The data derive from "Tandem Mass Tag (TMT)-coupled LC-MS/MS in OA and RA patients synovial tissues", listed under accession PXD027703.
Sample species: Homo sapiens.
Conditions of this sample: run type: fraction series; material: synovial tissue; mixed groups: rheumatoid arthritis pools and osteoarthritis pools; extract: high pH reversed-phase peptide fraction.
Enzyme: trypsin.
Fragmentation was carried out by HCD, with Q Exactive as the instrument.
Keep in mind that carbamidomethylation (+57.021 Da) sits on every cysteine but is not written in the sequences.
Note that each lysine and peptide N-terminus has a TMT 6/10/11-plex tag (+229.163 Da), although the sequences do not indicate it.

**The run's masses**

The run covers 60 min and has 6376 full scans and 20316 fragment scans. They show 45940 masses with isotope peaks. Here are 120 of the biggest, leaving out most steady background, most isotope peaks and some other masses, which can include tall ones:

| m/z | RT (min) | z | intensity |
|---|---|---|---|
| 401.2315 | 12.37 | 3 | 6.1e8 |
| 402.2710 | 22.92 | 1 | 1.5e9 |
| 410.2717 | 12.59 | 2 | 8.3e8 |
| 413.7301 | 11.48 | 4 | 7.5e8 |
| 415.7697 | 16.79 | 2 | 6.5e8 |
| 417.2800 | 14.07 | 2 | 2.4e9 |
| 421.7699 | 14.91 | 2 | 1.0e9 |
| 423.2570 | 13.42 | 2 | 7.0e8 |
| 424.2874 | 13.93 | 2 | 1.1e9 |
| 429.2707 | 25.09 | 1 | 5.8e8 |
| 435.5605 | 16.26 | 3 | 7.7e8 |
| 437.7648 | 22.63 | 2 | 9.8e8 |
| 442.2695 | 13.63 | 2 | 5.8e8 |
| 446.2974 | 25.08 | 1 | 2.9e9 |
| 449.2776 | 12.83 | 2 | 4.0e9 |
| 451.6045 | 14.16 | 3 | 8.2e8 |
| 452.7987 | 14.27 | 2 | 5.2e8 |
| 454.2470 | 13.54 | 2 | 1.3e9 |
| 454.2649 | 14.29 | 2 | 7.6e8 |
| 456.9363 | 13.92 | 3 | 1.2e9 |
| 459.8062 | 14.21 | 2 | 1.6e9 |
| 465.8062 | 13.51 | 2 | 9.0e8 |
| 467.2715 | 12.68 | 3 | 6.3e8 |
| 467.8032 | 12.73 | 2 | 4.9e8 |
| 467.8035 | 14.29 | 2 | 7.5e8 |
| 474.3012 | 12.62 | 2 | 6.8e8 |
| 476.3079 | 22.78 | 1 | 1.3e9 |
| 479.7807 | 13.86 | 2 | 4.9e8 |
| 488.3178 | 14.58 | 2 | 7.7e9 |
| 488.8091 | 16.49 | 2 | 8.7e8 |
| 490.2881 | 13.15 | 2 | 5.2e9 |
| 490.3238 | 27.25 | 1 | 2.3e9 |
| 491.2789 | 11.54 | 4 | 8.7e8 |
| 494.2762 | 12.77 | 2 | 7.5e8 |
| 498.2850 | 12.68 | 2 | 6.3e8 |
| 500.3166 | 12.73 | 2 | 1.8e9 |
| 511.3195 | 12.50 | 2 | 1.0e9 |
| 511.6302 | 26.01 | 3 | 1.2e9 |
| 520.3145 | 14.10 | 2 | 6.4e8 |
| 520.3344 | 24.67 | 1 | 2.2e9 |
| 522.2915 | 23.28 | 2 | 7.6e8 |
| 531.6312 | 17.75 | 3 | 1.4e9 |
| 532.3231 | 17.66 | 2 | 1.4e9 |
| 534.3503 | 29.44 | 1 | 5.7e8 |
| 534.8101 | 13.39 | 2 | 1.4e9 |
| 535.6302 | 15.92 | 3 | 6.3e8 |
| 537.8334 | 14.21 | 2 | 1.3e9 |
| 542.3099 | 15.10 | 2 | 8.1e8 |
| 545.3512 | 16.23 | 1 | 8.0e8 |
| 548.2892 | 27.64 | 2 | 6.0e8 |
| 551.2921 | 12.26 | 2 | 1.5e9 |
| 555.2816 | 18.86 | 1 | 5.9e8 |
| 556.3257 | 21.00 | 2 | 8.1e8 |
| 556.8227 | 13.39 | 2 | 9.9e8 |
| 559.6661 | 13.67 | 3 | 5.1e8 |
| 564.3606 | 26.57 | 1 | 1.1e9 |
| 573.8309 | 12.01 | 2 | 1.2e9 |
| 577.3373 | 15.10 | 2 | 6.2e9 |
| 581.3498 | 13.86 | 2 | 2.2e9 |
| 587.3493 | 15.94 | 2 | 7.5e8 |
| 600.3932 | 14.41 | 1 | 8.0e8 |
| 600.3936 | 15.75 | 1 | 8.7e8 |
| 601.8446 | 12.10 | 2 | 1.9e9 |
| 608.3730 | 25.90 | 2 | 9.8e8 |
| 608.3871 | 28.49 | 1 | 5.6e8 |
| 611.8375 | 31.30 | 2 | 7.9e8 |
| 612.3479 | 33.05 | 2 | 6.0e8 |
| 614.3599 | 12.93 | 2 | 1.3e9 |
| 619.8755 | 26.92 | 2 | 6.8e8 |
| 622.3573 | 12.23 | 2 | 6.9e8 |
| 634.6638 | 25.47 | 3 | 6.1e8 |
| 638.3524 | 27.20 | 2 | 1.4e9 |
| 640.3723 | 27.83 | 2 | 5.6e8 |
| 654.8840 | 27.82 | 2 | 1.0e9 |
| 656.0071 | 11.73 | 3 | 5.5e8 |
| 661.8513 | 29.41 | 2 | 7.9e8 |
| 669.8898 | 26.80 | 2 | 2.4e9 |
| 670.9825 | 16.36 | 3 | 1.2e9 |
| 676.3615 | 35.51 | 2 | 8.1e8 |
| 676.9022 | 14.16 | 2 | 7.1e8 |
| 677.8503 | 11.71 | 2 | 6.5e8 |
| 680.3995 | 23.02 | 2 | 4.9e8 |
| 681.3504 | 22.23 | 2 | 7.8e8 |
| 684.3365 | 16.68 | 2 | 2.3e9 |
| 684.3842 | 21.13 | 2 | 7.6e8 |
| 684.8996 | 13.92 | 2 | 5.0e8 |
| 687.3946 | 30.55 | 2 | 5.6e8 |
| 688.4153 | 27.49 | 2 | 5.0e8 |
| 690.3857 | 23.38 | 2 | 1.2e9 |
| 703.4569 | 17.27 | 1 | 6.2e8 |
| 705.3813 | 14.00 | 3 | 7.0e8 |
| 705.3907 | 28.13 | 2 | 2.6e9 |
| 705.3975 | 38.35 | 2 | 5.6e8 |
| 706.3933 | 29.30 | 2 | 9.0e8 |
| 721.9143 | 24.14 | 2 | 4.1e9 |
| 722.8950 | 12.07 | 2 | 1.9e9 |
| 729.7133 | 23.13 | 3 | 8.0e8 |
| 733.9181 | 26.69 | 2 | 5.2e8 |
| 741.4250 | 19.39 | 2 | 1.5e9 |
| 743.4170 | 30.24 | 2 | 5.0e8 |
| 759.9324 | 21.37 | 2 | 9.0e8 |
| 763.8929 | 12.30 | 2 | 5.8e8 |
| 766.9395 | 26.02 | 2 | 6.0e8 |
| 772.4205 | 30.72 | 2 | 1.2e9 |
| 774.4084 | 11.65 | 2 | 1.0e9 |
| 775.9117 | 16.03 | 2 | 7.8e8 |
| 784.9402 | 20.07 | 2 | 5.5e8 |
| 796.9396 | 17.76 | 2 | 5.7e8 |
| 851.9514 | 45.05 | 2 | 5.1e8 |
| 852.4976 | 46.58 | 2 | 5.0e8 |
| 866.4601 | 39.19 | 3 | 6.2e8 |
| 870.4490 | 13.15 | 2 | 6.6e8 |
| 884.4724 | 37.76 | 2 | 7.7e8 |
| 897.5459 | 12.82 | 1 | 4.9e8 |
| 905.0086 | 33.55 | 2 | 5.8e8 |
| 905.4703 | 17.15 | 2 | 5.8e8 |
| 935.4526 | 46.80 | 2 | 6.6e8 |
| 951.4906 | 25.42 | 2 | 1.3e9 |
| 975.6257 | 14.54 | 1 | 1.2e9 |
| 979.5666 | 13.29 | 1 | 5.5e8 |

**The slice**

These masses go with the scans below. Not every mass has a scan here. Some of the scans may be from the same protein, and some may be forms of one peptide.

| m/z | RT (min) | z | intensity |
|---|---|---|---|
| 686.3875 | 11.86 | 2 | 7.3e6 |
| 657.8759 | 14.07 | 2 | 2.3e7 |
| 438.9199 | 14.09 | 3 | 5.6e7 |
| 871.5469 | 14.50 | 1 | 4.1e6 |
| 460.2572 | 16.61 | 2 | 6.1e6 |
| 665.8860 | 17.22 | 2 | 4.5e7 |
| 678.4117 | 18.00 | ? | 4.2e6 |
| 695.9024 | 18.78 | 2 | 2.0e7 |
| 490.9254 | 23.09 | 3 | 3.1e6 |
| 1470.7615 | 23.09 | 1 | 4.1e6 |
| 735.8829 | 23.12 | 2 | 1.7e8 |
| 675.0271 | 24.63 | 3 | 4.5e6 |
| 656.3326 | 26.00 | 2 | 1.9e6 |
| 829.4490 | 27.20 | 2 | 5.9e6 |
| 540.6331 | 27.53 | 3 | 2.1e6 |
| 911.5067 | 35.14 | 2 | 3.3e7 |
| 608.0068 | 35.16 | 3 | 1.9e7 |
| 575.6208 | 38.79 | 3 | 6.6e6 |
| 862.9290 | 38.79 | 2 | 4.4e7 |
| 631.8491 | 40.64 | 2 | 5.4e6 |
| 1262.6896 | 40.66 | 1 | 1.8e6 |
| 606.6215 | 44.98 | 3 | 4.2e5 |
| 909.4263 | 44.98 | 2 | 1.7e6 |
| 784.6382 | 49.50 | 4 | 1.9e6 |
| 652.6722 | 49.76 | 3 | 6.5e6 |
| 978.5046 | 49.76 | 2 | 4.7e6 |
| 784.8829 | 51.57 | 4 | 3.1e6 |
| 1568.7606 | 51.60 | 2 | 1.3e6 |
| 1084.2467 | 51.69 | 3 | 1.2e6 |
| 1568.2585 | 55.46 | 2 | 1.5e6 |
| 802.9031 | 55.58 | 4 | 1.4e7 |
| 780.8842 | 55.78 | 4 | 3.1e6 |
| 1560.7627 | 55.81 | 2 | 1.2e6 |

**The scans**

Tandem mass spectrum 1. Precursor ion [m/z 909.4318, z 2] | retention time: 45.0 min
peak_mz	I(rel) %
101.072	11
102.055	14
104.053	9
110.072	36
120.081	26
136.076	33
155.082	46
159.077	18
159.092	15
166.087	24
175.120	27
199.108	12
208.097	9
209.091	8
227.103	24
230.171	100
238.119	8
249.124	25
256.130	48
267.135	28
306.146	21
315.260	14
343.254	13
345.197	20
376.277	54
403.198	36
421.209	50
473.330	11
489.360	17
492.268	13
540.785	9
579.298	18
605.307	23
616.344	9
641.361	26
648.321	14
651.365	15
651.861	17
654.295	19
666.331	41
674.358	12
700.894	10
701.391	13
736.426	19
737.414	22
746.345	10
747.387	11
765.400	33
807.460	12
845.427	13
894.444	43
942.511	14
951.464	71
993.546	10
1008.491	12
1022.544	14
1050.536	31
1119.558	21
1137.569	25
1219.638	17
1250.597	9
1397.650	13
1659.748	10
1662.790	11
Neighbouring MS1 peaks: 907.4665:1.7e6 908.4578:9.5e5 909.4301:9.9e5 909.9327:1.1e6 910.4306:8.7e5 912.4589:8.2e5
What each peak is:
166.09: y1
267.14: y2
421.21: y4
345.20: b1
492.27: b2
579.30: b3
666.33: b4
765.40: b5
894.44: b6
951.46: b7
1050.54: b8
1137.57: b9
1397.65: b11
249.12: y2-H2O
306.15: y3-H2O
403.20: y4-H2O
648.32: b4-H2O
747.39: b5-H2O
1119.56: b9-H2O
1250.60: b10-H2O
1022.54: a8
155.08: internal-PG
159.08: internal-GT
199.11: internal-EP-CO
209.09: internal-EP-H2O
227.10: internal-EP
238.12: internal-PGT-H2O
256.13: internal-PGT
102.06: E immonium
104.05: M immonium
120.08: F immonium
230.17: whole tag
Match: DFSSVEGVSMEPGTF
Posterior probability: 99%
Other possibilities: none found
Source protein: Collagen alpha-1(XIV) chain (COL14A1, Q05707)

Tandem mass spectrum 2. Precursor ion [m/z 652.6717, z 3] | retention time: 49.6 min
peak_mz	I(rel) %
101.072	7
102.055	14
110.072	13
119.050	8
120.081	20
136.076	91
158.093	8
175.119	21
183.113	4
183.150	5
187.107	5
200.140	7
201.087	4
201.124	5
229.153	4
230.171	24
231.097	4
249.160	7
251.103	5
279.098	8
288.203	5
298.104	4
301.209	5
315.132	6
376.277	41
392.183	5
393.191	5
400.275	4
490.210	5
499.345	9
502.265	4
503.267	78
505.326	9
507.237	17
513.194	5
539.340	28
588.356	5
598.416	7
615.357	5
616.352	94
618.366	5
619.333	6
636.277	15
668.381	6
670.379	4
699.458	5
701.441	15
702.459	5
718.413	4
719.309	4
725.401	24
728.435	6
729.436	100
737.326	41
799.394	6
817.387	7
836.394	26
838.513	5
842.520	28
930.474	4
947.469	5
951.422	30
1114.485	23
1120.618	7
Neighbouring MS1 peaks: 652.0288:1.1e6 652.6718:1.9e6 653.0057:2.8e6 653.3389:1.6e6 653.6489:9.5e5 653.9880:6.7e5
What each peak is:
175.12: y1
393.19: y3
507.24: y4
636.28: y5
737.33: y6
836.39: y7
951.42: y8
1114.49: y9
301.21: b1
503.27: b3
616.35: b4
729.44: b5
842.52: b6
1120.62: b8
158.09: y1-NH3
490.21: y4-NH3
719.31: y6-H2O
588.36: a4
701.44: a5
183.11: internal-VT-H2O
201.12: internal-VT
231.10: internal-TE
251.10: internal-YD-CO
279.10: internal-YD
392.18: internal-LYD
102.06: E immonium
136.08: Y immonium
230.17: whole tag
Match: ASDLLLYDVTENSMR
Posterior probability: 99%
Other possibilities: none found
Source protein: Collagen alpha-1(XIV) chain (COL14A1, Q05707)

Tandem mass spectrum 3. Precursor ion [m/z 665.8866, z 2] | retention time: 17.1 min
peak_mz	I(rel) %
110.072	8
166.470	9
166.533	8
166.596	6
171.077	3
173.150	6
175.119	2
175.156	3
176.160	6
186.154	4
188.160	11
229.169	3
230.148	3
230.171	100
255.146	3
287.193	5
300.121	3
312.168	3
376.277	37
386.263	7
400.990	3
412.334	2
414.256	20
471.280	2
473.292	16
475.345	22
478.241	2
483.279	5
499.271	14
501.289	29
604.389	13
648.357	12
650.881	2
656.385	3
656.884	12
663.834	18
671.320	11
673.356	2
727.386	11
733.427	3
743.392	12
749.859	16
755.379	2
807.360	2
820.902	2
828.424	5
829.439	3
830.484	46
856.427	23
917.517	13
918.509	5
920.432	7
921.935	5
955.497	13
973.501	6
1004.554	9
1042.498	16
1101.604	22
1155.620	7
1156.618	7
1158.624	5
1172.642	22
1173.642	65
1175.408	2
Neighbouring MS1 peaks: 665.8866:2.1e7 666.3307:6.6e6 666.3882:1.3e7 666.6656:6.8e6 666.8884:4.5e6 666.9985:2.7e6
What each peak is:
376.28: y1
475.35: y2
604.39: y3
733.43: y4
830.48: y5
917.52: y6
1004.55: y7
414.26: b2
501.29: b3
727.39: b5
856.43: b6
955.50: b7
483.28: b3-H2O
386.26: a2
473.29: a3
656.88: parent-H2O^2
230.17: whole tag
Match: PSSPEEVK
Posterior probability: 99%
Other possibilities: none found
Source protein: Collagen alpha-1(XIV) chain (COL14A1, Q05707)

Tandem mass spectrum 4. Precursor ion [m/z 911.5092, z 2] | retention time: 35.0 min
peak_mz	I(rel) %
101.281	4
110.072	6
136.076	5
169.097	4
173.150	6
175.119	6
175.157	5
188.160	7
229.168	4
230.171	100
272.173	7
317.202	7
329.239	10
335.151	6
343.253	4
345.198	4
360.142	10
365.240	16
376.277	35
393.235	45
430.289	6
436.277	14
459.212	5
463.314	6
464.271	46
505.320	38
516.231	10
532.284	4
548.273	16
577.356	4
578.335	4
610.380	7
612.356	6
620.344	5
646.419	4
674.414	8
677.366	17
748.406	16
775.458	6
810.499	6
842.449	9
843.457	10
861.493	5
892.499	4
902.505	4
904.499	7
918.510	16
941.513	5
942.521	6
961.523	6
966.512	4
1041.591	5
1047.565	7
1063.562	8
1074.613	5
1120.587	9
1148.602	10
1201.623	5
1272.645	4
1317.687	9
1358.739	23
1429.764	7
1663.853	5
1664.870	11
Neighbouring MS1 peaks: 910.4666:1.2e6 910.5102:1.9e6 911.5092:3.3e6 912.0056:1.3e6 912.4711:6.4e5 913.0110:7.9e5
What each peak is:
376.28: y1
505.32: y2
620.34: y3
677.37: y4
748.41: y5
861.49: y6
918.51: y7
1047.57: y8
1148.60: y9
1358.74: y11
1429.76: y12
393.24: b1
464.27: b2
674.41: b4
775.46: b5
904.50: b6
961.52: b7
1074.61: b8
1317.69: b11
365.24: a1
436.28: a2
902.51: parent-H2O^2
169.10: internal-AP
136.08: Y immonium
230.17: whole tag
Match: YAPLTEGLAGDEK
Posterior probability: 99%
Other possibilities: none found
Source protein: Collagen alpha-1(XIV) chain (COL14A1, Q05707)

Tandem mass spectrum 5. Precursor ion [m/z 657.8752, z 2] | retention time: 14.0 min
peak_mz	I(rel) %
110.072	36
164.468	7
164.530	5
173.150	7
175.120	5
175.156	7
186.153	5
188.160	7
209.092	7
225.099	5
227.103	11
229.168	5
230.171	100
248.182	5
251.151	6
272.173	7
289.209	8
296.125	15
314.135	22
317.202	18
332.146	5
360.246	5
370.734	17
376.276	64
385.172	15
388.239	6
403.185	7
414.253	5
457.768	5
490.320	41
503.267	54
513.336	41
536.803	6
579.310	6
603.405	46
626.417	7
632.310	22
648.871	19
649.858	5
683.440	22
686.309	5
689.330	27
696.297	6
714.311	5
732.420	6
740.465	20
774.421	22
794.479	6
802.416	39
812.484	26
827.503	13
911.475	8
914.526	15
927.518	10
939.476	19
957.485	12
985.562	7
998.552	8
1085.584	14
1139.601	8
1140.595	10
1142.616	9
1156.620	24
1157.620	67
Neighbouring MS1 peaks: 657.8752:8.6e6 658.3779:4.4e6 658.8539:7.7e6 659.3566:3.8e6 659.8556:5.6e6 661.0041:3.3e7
What each peak is:
376.28: y1
513.34: y2
626.42: y3
683.44: y4
812.48: y5
927.52: y6
998.55: y7
317.20: b1
388.24: b2
503.27: b3
632.31: b4
689.33: b5
802.42: b6
939.48: b7
794.48: y5-H2O
289.21: a1
360.25: a2
774.42: a6
911.48: a7
648.87: parent-H2O^2
251.15: internal-LH
110.07: H immonium
230.17: whole tag
Match: SADEGLHK
Posterior probability: 99%
Other possibilities: none found
Source protein: Collagen alpha-1(XIV) chain (COL14A1, Q05707)

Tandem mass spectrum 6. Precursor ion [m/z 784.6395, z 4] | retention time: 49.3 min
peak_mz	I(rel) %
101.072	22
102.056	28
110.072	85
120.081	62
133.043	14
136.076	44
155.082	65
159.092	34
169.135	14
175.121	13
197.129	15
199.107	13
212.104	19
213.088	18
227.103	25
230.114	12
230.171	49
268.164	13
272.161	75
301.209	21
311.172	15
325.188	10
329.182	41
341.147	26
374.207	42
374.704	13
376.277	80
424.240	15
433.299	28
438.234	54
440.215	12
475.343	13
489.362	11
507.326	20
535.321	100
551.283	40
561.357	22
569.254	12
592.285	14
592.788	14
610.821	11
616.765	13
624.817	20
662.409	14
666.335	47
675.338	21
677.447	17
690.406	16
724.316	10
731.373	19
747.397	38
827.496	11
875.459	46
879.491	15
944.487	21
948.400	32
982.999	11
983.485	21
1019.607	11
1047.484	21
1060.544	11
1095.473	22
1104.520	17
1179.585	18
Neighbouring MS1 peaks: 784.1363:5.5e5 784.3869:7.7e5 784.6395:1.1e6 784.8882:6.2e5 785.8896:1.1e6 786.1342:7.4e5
What each peak is:
272.16: y3
329.18: y4
1104.52: y10
301.21: b1
535.32: b3
268.16: b3^2
747.40: b5
374.21: b5^2
875.46: b6
438.23: b6^2
551.28: b8^2
624.82: b9^2
675.34: b10^2
311.17: y4-H2O
666.34: b10-H2O^2
507.33: a3
155.08: internal-GP
169.14: internal-PV-CO
197.13: internal-PV
199.11: internal-TP
212.10: internal-GPG
213.09: internal-PD
227.10: internal-PE
325.19: internal-PVQ
341.15: internal-PDQ
440.22: internal-PVQD
101.07: Q immonium
102.06: E immonium
110.07: H immonium
120.08: F immonium
159.09: W immonium
230.17: whole tag
Match: APHPDQPEFTPVQDELEAM(ox)ELWGPGV picked at isotope +1
Posterior probability: 60%
Other possibilities: APHPDQPEFTP(ox)VQDELEAMELWGPGV picked at isotope +1 (prob. 20%); APHPDQPEFTPVQDELEAMELW(ox)GPGV picked at isotope +1 (prob. 5%)
Same sequence; the site is what is uncertain.
Source protein: Collagen alpha-1(XIV) chain (COL14A1, Q05707)

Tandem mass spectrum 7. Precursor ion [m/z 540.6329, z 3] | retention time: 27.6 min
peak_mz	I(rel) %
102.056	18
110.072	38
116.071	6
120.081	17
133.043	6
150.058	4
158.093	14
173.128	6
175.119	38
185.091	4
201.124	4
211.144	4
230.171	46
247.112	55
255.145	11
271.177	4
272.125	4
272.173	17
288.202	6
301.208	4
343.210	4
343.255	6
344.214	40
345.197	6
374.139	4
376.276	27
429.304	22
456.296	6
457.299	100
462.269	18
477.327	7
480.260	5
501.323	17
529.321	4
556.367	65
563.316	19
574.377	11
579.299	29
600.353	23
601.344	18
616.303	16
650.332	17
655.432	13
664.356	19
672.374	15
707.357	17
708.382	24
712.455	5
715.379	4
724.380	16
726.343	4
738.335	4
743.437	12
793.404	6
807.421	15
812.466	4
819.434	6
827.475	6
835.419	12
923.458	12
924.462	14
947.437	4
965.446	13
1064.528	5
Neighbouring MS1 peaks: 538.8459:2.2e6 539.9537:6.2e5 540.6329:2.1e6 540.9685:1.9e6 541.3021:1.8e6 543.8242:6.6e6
What each peak is:
175.12: y1
288.20: y2
462.27: y4
563.32: y5
664.36: y6
793.40: y7
965.45: y9
1064.53: y10
344.21: b1
457.30: b2
556.37: b3
655.43: b4
712.46: b5
827.48: b6
158.09: y1-NH3
271.18: y2-NH3
947.44: y9-H2O
429.30: a2
272.13: internal-VGD
102.06: E immonium
230.17: whole tag
Match: NLVVGDETTSSLR
Posterior probability: 99%
Other possibilities: none found
Source protein: Collagen alpha-1(XIV) chain (COL14A1, Q05707)

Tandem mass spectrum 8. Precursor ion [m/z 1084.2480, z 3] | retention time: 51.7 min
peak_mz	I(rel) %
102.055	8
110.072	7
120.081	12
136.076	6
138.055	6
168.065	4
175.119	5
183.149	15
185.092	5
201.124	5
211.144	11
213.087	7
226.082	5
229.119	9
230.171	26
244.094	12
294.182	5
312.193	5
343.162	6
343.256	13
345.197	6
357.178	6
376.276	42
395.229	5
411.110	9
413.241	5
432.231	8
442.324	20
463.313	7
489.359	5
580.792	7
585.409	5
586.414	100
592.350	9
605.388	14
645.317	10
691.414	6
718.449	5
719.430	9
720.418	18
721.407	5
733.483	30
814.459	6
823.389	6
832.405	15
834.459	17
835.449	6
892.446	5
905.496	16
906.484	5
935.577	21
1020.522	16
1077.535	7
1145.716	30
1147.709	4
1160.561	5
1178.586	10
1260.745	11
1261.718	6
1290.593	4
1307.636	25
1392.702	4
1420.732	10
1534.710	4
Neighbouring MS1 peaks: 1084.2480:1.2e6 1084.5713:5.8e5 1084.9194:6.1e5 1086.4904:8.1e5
What each peak is:
376.28: y1
489.36: y2
586.41: y3
733.48: y4
935.58: y6
1145.72: y8
1260.75: y9
343.26: b1
442.32: b2
605.39: b3
720.42: b4
834.46: b5
905.50: b6
1020.52: b7
1077.54: b8
1178.59: b9
1307.64: b10
1420.73: b11
183.15: internal-PI-CO
185.09: internal-DP-CO
201.12: internal-EV-CO
211.14: internal-PI
213.09: internal-DP
226.08: internal-NE-H2O
229.12: internal-EV
244.09: internal-NE
294.18: internal-PIT-H2O
312.19: internal-PIT
343.16: internal-NEV
357.18: internal-EIN
413.24: internal-PITT
102.06: E immonium
120.08: F immonium
136.08: Y immonium
230.17: whole tag
Match: IVYN(deam)NADGTEINEVEVDPITTFPLK
Posterior probability: 60%
Other possibilities: IVYNN(deam)ADGTEINEVEVDPITTFPLK (prob. 40%)
Same sequence; the site is what is uncertain.
Source protein: Collagen alpha-1(XIV) chain (COL14A1, Q05707)

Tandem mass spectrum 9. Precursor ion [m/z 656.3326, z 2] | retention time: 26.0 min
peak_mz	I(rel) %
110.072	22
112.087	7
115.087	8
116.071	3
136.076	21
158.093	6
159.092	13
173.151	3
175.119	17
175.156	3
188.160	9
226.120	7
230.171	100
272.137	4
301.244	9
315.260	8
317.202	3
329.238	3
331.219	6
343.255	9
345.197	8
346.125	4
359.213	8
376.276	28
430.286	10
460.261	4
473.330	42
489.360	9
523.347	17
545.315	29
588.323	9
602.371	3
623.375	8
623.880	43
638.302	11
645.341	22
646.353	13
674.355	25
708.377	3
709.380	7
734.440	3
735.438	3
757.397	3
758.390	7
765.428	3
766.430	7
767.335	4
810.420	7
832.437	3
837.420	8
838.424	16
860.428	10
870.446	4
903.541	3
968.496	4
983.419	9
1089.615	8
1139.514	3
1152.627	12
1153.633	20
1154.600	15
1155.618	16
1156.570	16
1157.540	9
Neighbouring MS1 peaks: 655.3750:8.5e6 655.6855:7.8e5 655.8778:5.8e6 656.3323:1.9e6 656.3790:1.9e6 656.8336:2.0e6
What each peak is:
175.12: y1
638.30: y4
767.34: y5
983.42: y7
329.24: b1
545.32: b3
674.36: b4
860.43: b5
158.09: y1-NH3
272.14: y2-NH3
301.24: a1
832.44: a5
346.13: internal-SEE
112.09: R-NH3 immonium
136.08: Y immonium
159.09: W immonium
230.17: whole tag
Match: VSEEWYNR
Posterior probability: 98%
Other possibilities: none found
Source protein: Collagen alpha-1(XIV) chain (COL14A1, Q05707)

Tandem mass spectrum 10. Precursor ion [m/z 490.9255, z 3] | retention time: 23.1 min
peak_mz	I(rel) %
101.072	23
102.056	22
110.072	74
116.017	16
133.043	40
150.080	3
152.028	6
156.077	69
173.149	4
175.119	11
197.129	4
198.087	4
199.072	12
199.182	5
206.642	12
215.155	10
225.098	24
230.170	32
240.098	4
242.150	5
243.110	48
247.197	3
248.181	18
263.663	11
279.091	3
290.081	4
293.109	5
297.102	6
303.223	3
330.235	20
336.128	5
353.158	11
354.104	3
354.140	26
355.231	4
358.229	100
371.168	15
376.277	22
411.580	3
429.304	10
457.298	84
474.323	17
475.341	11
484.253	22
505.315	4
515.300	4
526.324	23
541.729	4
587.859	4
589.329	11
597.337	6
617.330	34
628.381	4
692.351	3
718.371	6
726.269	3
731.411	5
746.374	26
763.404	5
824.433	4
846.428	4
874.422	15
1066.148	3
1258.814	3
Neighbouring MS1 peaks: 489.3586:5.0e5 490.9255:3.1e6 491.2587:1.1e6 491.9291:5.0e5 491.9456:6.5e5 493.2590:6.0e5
What each peak is:
156.08: y1
243.11: y2
371.17: y3
484.25: y4
597.34: y5
358.23: b1
457.30: b2
617.33: b3
746.37: b4
225.10: y2-H2O
353.16: y3-H2O
354.14: y3-NH3
330.24: a1
429.30: a2
589.33: a3
242.15: internal-QL
290.08: internal-CE
101.07: Q immonium
102.06: E immonium
110.07: H immonium
133.04: C(cam) immonium
230.17: whole tag
Match: QVCEQLIQSH
Posterior probability: 99%
Other possibilities: none found
Source protein: Collagen alpha-1(XIV) chain (COL14A1, Q05707)

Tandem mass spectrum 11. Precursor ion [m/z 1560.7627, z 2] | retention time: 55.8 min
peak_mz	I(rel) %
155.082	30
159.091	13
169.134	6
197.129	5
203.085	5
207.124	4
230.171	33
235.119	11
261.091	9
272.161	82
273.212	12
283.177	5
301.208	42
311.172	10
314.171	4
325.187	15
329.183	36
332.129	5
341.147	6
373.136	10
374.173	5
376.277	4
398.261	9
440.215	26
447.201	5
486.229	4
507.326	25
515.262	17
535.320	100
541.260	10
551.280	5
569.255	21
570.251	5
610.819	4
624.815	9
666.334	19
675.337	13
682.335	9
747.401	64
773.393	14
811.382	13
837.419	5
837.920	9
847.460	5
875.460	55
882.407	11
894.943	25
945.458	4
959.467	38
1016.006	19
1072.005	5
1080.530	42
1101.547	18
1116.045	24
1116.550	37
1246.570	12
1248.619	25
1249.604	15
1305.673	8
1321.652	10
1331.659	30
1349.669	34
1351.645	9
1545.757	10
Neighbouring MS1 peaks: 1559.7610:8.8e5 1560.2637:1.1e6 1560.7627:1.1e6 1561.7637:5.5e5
What each peak is:
272.16: y3
329.18: y4
515.26: y5
959.47: y9
301.21: b1
398.26: b2
535.32: b3
747.40: b5
875.46: b6
1101.55: b8
1248.62: b9
1349.67: b10
894.94: b14^2
1016.01: b16^2
1080.53: b17^2
1116.05: b18^2
311.17: y4-H2O
1331.66: b10-H2O
1072.01: b17-NH3^2
273.21: a1
507.33: a3
847.46: a6
155.08: internal-GP
169.13: internal-PV-CO
197.13: internal-PV
203.09: internal-AM
207.12: internal-PH-CO
235.12: internal-PH
261.09: internal-ME
314.17: internal-LEA
325.19: internal-PVQ
332.13: internal-EAM
341.15: internal-PDQ
373.14: internal-QDE
374.17: internal-PEF
440.22: internal-PVQD
447.20: internal-PHPD
569.26: internal-PVQDE
159.09: W immonium
230.17: whole tag
1116.55: b18^2 13C
Match: APHPDQPEFTPVQDELEAMELWGPGV picked at isotope +2
Posterior probability: 99%
Other possibilities: none found
Source protein: Collagen alpha-1(XIV) chain (COL14A1, Q05707)

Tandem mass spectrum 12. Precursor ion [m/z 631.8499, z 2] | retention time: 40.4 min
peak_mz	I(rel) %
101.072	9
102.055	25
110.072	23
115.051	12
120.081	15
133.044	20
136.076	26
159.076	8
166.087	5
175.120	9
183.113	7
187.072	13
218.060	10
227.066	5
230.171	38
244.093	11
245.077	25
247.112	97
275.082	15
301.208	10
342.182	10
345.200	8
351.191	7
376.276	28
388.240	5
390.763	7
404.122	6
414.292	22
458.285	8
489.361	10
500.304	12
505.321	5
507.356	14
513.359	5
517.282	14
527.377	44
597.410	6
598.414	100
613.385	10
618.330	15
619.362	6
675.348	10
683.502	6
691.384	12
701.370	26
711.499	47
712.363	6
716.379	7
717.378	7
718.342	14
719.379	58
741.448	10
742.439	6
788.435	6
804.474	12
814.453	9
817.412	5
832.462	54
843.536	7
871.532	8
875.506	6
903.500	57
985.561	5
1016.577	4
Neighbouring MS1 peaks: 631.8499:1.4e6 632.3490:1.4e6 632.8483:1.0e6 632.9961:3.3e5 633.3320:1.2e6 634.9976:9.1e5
What each peak is:
247.11: y2
388.24: b2
517.28: b3
618.33: b4
719.38: b5
832.46: b6
903.50: b7
1016.58: b8
701.37: b5-H2O
814.45: b6-H2O
691.38: a5
875.51: a7
102.06: E immonium
230.17: whole tag
Match: GTETTLALPM
Posterior probability: 99%
Other possibilities: none found
Source protein: Collagen alpha-1(XIV) chain (COL14A1, Q05707)

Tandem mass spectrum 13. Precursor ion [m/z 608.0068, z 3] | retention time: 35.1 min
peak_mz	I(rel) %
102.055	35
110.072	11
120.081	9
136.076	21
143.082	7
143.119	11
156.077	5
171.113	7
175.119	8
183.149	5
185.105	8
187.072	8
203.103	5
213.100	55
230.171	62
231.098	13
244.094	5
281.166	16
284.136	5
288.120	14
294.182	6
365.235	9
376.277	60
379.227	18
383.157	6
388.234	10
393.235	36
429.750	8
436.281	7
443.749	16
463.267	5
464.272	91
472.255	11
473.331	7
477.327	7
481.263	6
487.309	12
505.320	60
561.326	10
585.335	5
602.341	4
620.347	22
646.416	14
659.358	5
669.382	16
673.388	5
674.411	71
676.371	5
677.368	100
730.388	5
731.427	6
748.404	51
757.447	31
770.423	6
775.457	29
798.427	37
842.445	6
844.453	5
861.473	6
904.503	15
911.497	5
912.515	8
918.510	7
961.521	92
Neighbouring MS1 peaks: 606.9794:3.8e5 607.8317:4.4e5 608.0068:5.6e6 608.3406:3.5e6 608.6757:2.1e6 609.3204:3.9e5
Same neutral mass as scan 4, in a different charge state and at about the same time. Shared peaks include scan 4's b6, b7, y1, y2, y3, y4, y5 and y7.
What each peak is:
376.28: y1
505.32: y2
620.35: y3
677.37: y4
748.40: y5
918.51: y7
393.24: b1
464.27: b2
561.33: b3
674.41: b4
775.46: b5
904.50: b6
961.52: b7
487.31: y2-H2O
659.36: y4-H2O
730.39: y5-H2O
757.45: b5-H2O
436.28: a2
646.42: a4
143.12: internal-GL-CO
171.11: internal-GL
187.07: internal-EG
203.10: internal-TE-CO
231.10: internal-TE
244.09: internal-AGD
288.12: internal-TEG
102.06: E immonium
136.08: Y immonium
230.17: whole tag
Match: YAPLTEGLAGDEK
Posterior probability: 99%
Other possibilities: none found
Source protein: Collagen alpha-1(XIV) chain (COL14A1, Q05707)

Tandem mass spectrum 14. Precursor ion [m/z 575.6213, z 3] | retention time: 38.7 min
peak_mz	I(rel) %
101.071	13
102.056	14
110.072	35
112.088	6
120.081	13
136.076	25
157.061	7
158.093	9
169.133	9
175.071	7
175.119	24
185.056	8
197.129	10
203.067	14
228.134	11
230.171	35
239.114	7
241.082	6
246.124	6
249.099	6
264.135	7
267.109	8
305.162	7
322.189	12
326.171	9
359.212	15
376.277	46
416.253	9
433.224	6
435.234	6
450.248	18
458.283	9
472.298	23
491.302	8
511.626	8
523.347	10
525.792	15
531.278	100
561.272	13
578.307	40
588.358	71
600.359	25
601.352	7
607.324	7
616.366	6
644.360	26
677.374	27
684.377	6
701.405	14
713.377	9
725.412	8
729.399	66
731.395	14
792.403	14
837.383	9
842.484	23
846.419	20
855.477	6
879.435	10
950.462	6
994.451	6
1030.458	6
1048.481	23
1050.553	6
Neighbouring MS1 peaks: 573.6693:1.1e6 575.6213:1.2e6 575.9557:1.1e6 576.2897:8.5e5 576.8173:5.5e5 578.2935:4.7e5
What each peak is:
175.12: y1
322.19: y2
450.25: y3
578.31: y4
677.37: y5
792.40: y6
879.44: y7
416.25: b1
531.28: b2
644.36: b3
731.40: b4
846.42: b5
1048.48: b7
158.09: y1-NH3
305.16: y2-NH3
433.22: y3-NH3
616.37: a3
101.07: Q immonium
112.09: R-NH3 immonium
120.08: F immonium
230.17: whole tag
Match: WDISDSDVQQFR
Posterior probability: 99%
Other possibilities: none found
Source protein: Collagen alpha-1(XIV) chain (COL14A1, Q05707)

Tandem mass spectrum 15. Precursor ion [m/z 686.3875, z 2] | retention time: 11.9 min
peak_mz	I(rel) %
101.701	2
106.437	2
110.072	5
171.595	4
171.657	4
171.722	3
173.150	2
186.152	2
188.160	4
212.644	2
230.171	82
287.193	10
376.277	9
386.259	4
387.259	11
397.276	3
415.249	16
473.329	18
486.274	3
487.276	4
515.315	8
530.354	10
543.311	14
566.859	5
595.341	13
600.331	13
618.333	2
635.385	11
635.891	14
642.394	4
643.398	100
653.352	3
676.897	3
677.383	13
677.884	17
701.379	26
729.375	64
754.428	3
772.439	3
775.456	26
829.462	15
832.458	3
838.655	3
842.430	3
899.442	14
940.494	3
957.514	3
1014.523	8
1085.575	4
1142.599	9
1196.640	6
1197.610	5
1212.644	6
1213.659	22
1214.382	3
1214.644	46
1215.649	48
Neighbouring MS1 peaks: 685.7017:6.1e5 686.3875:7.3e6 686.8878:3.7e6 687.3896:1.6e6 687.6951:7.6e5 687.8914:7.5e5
What each peak is:
376.28: y1
473.33: y2
530.35: y3
643.40: y4
772.44: y5
829.46: y6
957.51: y7
1085.58: y8
287.19: b1
415.25: b2
543.31: b3
600.33: b4
729.38: b5
842.43: b6
899.44: b7
754.43: y5-H2O
940.49: y7-NH3
387.26: a2
515.32: a3
701.38: a5
677.38: parent-H2O^2
677.88: parent-NH3^2
230.17: whole tag
Match: GQQGEP(ox)GPK
Posterior probability: 90%
Other possibilities: none found
Source protein: Collagen alpha-1(XIV) chain (COL14A1, Q05707)

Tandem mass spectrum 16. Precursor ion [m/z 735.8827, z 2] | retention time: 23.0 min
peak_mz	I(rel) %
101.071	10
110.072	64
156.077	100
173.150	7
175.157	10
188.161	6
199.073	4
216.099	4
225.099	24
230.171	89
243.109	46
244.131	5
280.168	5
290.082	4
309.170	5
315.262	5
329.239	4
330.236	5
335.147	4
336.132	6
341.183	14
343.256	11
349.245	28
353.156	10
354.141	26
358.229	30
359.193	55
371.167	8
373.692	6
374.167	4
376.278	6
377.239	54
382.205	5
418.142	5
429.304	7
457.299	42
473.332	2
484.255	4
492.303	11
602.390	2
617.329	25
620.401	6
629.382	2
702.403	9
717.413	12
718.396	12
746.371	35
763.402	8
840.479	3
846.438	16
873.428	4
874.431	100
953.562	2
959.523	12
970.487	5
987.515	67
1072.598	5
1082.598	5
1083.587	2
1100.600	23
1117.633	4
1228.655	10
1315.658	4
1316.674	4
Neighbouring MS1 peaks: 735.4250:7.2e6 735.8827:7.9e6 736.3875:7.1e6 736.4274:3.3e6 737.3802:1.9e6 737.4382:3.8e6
Same neutral mass as scan 10, at another charge and at about the same time. The peaks in common include that scan's b1, b2, b3, b4, y1, y2, y3 and y4.
What each peak is:
156.08: y1
243.11: y2
371.17: y3
484.26: y4
358.23: b1
457.30: b2
617.33: b3
746.37: b4
874.43: b5
987.52: b6
1100.60: b7
1228.66: b8
225.10: y2-H2O
353.16: y3-H2O
354.14: y3-NH3
970.49: b6-NH3
1082.60: b7-H2O
330.24: a1
429.30: a2
846.44: a5
959.52: a6
1072.60: a7
216.10: internal-QS
290.08: internal-CE
418.14: internal-CEQ
101.07: Q immonium
110.07: H immonium
230.17: whole tag
Match: QVCEQLIQSH
Posterior probability: 99%
Other possibilities: none found
Source protein: Collagen alpha-1(XIV) chain (COL14A1, Q05707)

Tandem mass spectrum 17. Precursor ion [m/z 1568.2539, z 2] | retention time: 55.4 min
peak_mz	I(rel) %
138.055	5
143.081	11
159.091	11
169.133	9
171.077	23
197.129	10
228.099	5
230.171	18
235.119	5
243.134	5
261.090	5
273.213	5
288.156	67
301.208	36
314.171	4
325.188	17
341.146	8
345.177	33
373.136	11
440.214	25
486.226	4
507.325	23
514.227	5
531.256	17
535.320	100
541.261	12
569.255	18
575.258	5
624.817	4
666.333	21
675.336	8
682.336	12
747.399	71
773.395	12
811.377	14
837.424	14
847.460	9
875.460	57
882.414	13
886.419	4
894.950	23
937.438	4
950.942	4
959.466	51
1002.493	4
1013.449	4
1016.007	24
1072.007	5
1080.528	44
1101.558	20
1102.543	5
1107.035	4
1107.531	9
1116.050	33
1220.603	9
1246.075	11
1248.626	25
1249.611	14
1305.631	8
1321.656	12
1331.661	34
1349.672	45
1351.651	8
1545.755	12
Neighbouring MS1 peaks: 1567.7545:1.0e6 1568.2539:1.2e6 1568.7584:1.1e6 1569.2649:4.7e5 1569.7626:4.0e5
What each peak is:
288.16: y3
345.18: y4
531.26: y5
301.21: b1
535.32: b3
747.40: b5
875.46: b6
1101.56: b8
1248.63: b9
1349.67: b10
837.42: b13^2
894.95: b14^2
959.47: b15^2
1016.01: b16^2
1080.53: b17^2
1116.05: b18^2
1246.08: b20^2
886.42: y8-H2O
1331.66: b10-H2O
950.94: b15-NH3^2
1072.01: b17-NH3^2
1107.04: b18-H2O^2
1107.53: b18-NH3^2
273.21: a1
507.33: a3
847.46: a6
143.08: internal-GP(ox)-CO
169.13: internal-PV-CO
171.08: internal-GP(ox)
197.13: internal-PV
228.10: internal-GP(ox)G
235.12: internal-PH
243.13: internal-EL
261.09: internal-ME
314.17: internal-LEA
325.19: internal-PVQ
341.15: internal-PDQ
373.14: internal-QDE
440.21: internal-PVQD
569.26: internal-PVQDE
575.26: internal-PHPDQ
159.09: W immonium
230.17: whole tag
Match: APHPDQPEFTPVQDELEAMELWGP(ox)GV picked at isotope +1
Posterior probability: 99%
Other possibilities: none found
Source protein: Collagen alpha-1(XIV) chain (COL14A1, Q05707)

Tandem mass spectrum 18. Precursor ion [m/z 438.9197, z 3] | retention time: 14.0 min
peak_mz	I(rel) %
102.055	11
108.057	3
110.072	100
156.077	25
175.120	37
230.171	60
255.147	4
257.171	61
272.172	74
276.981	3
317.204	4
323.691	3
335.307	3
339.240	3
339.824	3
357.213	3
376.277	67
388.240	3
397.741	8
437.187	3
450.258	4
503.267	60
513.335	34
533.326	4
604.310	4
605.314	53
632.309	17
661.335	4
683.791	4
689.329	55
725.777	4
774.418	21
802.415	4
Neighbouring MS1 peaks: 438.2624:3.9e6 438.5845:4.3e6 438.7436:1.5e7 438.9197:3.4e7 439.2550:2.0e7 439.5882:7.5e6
The same neutral mass as scan 5, at another charge and at about the same time. The peaks in common include that scan's b1, b2, b3, b4, b5, b6, y1 and y2.
What each peak is:
376.28: y1
513.34: y2
257.17: y2^2
317.20: b1
388.24: b2
503.27: b3
632.31: b4
689.33: b5
802.42: b6
397.74: y5-H2O^2
661.34: a5
774.42: a6
102.06: E immonium
110.07: H immonium
230.17: whole tag
Match: SADEGLHK
Posterior probability: 99%
Other possibilities: none found
Source protein: Collagen alpha-1(XIV) chain (COL14A1, Q05707)

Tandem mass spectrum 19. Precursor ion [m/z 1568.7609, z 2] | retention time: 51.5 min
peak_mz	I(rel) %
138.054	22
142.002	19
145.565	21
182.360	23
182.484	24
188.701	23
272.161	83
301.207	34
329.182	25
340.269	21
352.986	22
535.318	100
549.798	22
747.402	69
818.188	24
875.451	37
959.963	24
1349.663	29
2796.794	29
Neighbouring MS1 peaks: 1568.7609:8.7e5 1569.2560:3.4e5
What each peak is:
272.16: y3
329.18: y4
301.21: b1
535.32: b3
747.40: b5
875.45: b6
1349.66: b10
Match: APHPDQPEFTPVQDELEAM(ox)ELWGPGV picked at isotope +2
Posterior probability: 60%
Other possibilities: APHPDQPEFTP(ox)VQDELEAMELWGPGV picked at isotope +2 (prob. 20%); APHPDQPEFTPVQDELEAMELW(ox)GPGV picked at isotope +2 (prob. 5%); other (prob. 15%)
Same sequence; the site is what is uncertain.
Source protein: Collagen alpha-1(XIV) chain (COL14A1, Q05707)

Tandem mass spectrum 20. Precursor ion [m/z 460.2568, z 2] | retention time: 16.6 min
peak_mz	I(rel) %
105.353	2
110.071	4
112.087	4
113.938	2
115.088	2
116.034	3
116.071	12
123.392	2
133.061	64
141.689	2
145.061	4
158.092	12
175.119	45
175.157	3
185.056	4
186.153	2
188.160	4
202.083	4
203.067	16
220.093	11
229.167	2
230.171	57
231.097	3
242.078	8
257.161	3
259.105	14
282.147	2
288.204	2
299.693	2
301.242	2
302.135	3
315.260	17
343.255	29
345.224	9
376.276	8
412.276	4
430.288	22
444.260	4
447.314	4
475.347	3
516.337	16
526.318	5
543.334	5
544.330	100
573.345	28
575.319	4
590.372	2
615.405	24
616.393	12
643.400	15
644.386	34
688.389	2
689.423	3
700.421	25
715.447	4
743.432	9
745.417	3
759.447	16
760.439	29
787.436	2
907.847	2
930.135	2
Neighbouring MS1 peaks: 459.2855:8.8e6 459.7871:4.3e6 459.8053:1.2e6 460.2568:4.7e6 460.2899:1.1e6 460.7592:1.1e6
What each peak is:
133.06: y1
220.09: y2
343.26: b1
430.29: b2
544.33: b3
643.40: b4
700.42: b5
116.03: y1-NH3
202.08: y2-H2O
203.07: y2-NH3
259.11: y3-H2O
412.28: b2-H2O
526.32: b3-H2O
315.26: a1
516.34: a3
615.41: a4
145.06: internal-GS
230.17: whole tag
Match: ISNVGSN
Posterior probability: 99%
Other possibilities: none found
Source protein: Collagen alpha-1(XIV) chain (COL14A1, Q05707)

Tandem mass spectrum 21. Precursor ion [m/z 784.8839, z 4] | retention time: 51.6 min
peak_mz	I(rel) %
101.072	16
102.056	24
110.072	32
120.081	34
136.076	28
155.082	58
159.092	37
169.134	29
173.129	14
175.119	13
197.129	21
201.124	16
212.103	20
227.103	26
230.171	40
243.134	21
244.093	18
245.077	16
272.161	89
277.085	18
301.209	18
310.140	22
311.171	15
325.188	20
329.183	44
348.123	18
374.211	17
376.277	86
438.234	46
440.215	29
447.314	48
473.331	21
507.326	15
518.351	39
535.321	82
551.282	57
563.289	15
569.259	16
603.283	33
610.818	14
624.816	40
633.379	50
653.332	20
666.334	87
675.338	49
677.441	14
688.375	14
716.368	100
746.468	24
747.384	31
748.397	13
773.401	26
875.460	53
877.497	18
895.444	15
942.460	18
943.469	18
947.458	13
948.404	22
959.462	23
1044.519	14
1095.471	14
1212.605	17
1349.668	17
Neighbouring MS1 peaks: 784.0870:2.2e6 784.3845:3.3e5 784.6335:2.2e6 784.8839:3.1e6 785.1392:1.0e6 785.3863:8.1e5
What each peak is:
272.16: y3
329.18: y4
301.21: b1
535.32: b3
875.46: b6
438.23: b6^2
551.28: b8^2
624.82: b9^2
1349.67: b10
675.34: b10^2
773.40: b12^2
959.46: b15^2
311.17: y4-H2O
666.33: b10-H2O^2
507.33: a3
212.10: internal-GPG
325.19: internal-PVQ
348.12: internal-EAM(ox)
440.22: internal-PVQD
569.26: internal-PVQDE
101.07: Q immonium
102.06: E immonium
110.07: H immonium
120.08: F immonium
159.09: W immonium
230.17: whole tag
Match: APHPDQPEFTPVQDELEAM(ox)ELWGPGV picked at isotope +2
Posterior probability: 80%
Other possibilities: APHPDQPEFTPVQDELEAMELW(ox)GPGV picked at isotope +2 (prob. 10%)
Same sequence; the site is what is uncertain.
Source protein: Collagen alpha-1(XIV) chain (COL14A1, Q05707)

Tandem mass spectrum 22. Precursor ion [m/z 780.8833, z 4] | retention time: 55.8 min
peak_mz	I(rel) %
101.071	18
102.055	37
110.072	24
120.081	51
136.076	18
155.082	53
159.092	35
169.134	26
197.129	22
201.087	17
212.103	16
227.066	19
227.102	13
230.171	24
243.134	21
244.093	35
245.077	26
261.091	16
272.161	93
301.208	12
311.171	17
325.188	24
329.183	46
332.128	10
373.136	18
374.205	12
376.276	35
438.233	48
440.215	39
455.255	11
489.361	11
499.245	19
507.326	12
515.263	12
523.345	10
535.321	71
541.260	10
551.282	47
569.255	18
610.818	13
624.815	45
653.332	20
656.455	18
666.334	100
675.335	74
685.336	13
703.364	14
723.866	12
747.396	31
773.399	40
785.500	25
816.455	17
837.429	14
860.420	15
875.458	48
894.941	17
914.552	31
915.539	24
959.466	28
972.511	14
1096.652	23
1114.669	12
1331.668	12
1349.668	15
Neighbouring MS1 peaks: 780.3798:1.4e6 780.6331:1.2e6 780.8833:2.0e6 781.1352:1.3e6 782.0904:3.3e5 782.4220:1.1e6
What each peak is:
272.16: y3
329.18: y4
515.26: y5
959.47: y9
301.21: b1
535.32: b3
747.40: b5
374.21: b5^2
875.46: b6
438.23: b6^2
972.51: b7
551.28: b8^2
624.82: b9^2
1349.67: b10
675.34: b10^2
723.87: b11^2
773.40: b12^2
837.43: b13^2
894.94: b14^2
311.17: y4-H2O
1331.67: b10-H2O
666.33: b10-H2O^2
507.33: a3
155.08: internal-GP
169.13: internal-PV-CO
197.13: internal-PV
201.09: internal-EA
212.10: internal-GPG
227.07: internal-DE-H2O
227.10: internal-PE
243.13: internal-EL
244.09: internal-DQ
245.08: internal-DE
261.09: internal-ME
325.19: internal-PVQ
332.13: internal-EAM
373.14: internal-QDE
440.22: internal-PVQD
569.26: internal-PVQDE
101.07: Q immonium
102.06: E immonium
110.07: H immonium
120.08: F immonium
159.09: W immonium
230.17: whole tag
Match: APHPDQPEFTPVQDELEAMELWGPGV picked at isotope +2
Posterior probability: 99%
Other possibilities: none found
Source protein: Collagen alpha-1(XIV) chain (COL14A1, Q05707)

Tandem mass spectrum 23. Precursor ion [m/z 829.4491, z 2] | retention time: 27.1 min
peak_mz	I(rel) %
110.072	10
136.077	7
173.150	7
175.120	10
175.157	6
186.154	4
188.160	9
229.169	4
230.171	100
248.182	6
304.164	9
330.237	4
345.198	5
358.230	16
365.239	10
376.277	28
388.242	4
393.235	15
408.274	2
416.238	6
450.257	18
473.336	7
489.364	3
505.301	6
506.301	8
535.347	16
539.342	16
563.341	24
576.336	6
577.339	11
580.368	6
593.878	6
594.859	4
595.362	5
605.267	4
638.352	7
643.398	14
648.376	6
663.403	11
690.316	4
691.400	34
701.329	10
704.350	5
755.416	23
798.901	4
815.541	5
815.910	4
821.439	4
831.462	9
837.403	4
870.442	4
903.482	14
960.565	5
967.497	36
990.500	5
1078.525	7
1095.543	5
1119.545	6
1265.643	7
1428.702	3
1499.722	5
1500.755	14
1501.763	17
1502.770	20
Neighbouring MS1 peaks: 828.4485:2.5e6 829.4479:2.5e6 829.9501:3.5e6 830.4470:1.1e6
What each peak is:
376.28: y1
539.34: y2
755.42: y4
870.44: y5
967.50: y6
1095.54: y7
1265.64: y9
393.24: b1
450.26: b2
563.34: b3
691.40: b4
903.48: b6
990.50: b7
1119.55: b8
1078.53: y7-NH3
365.24: a1
535.35: a3
663.40: a4
136.08: Y immonium
230.17: whole tag
Match: YGLQPDSEYK
Posterior probability: 99%
Other possibilities: none found
Source protein: Collagen alpha-1(XIV) chain (COL14A1, Q05707)

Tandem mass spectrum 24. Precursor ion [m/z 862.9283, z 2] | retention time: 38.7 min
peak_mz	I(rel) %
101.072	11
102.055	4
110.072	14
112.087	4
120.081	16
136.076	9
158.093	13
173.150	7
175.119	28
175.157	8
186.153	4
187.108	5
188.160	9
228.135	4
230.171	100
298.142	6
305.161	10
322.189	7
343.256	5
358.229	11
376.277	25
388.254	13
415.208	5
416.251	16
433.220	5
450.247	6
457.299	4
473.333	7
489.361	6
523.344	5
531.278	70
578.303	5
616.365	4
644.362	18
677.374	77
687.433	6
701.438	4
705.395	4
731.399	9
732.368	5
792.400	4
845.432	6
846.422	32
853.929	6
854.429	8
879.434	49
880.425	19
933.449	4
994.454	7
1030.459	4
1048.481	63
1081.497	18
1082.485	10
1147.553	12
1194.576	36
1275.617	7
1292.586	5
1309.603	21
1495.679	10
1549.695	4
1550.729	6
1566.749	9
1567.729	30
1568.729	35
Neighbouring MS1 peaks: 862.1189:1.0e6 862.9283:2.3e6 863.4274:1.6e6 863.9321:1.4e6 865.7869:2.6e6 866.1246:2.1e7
The same neutral mass as scan 14, at another charge and at about the same time. The peaks in common include scan 14's b7, y1, y2, y3, y4, y5, y6 and y7.
What each peak is:
175.12: y1
322.19: y2
450.25: y3
578.30: y4
677.37: y5
792.40: y6
879.43: y7
994.45: y8
1081.50: y9
1194.58: y10
1309.60: y11
416.25: b1
531.28: b2
644.36: b3
731.40: b4
846.42: b5
933.45: b6
1048.48: b7
1147.55: b8
1275.62: b9
1550.73: b11
158.09: y1-NH3
305.16: y2-NH3
433.22: y3-NH3
1292.59: y11-NH3
1030.46: b7-H2O
388.25: a1
616.37: a3
853.93: parent-H2O^2
228.14: internal-VQ
101.07: Q immonium
112.09: R-NH3 immonium
120.08: F immonium
230.17: whole tag
854.43: parent-H2O^2 13C
Match: WDISDSDVQQFR
Posterior probability: 99%
Other possibilities: none found
Source protein: Collagen alpha-1(XIV) chain (COL14A1, Q05707)

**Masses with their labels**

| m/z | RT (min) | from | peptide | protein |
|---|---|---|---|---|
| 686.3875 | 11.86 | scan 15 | GQQGEP(ox)GPK | COL14A1 |
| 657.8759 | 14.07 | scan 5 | SADEGLHK | COL14A1 |
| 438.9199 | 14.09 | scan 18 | SADEGLHK | COL14A1 |
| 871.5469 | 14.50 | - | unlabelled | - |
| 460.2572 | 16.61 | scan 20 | ISNVGSN | COL14A1 |
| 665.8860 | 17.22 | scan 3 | PSSPEEVK | COL14A1 |
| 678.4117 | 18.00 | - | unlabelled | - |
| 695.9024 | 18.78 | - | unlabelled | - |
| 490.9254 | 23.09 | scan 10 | QVCEQLIQSH | COL14A1 |
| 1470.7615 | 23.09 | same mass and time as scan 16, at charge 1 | QVCEQLIQSH | COL14A1 |
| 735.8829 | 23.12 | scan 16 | QVCEQLIQSH | COL14A1 |
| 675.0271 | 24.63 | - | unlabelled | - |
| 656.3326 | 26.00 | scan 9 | VSEEWYNR | COL14A1 |
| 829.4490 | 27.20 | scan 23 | YGLQPDSEYK | COL14A1 |
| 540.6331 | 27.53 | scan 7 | NLVVGDETTSSLR | COL14A1 |
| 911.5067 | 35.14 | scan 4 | YAPLTEGLAGDEK | COL14A1 |
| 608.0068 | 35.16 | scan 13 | YAPLTEGLAGDEK | COL14A1 |
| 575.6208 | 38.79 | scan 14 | WDISDSDVQQFR | COL14A1 |
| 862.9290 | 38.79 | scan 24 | WDISDSDVQQFR | COL14A1 |
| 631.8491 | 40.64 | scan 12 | GTETTLALPM | COL14A1 |
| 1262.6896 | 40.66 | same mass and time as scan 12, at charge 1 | GTETTLALPM | COL14A1 |
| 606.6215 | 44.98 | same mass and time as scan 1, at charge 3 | DFSSVEGVSMEPGTF | COL14A1 |
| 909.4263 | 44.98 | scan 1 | DFSSVEGVSMEPGTF | COL14A1 |
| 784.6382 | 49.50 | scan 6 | APHPDQPEFTPVQDELEAM(ox)ELWGPGV picked at isotope +1 (site uncertain) | COL14A1 |
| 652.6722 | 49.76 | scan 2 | ASDLLLYDVTENSMR | COL14A1 |
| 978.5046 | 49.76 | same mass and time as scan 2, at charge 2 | ASDLLLYDVTENSMR | COL14A1 |
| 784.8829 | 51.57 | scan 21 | APHPDQPEFTPVQDELEAM(ox)ELWGPGV picked at isotope +2 (site uncertain) | COL14A1 |
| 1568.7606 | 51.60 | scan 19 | APHPDQPEFTPVQDELEAM(ox)ELWGPGV picked at isotope +2 (site uncertain) | COL14A1 |
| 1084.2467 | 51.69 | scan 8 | IVYN(deam)NADGTEINEVEVDPITTFPLK (site uncertain) | COL14A1 |
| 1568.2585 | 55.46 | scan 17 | APHPDQPEFTPVQDELEAMELWGP(ox)GV picked at isotope +1 | COL14A1 |
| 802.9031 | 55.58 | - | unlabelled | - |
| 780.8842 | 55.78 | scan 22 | APHPDQPEFTPVQDELEAMELWGPGV picked at isotope +2 | COL14A1 |
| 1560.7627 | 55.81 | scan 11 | APHPDQPEFTPVQDELEAMELWGPGV picked at isotope +2 | COL14A1 |

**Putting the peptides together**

- Scans 1, 2, 3, 4, 5, 6, 7, 8, 9, 10, 11, 12, 13, 14, 15, 16, 17, 18, 19, 20, 21, 22, 23 and 24: 15 peptides of Collagen alpha-1(XIV) chain (COL14A1, Q05707). These scans cover residues 141-148, 436-460, 476-488, 543-549, 567-591, 648-655, 740-752, 755-766, 837-844, 975-984, 1242-1256, 1477-1485, 1622-1631 and 1771-1796 of its 1796 residues.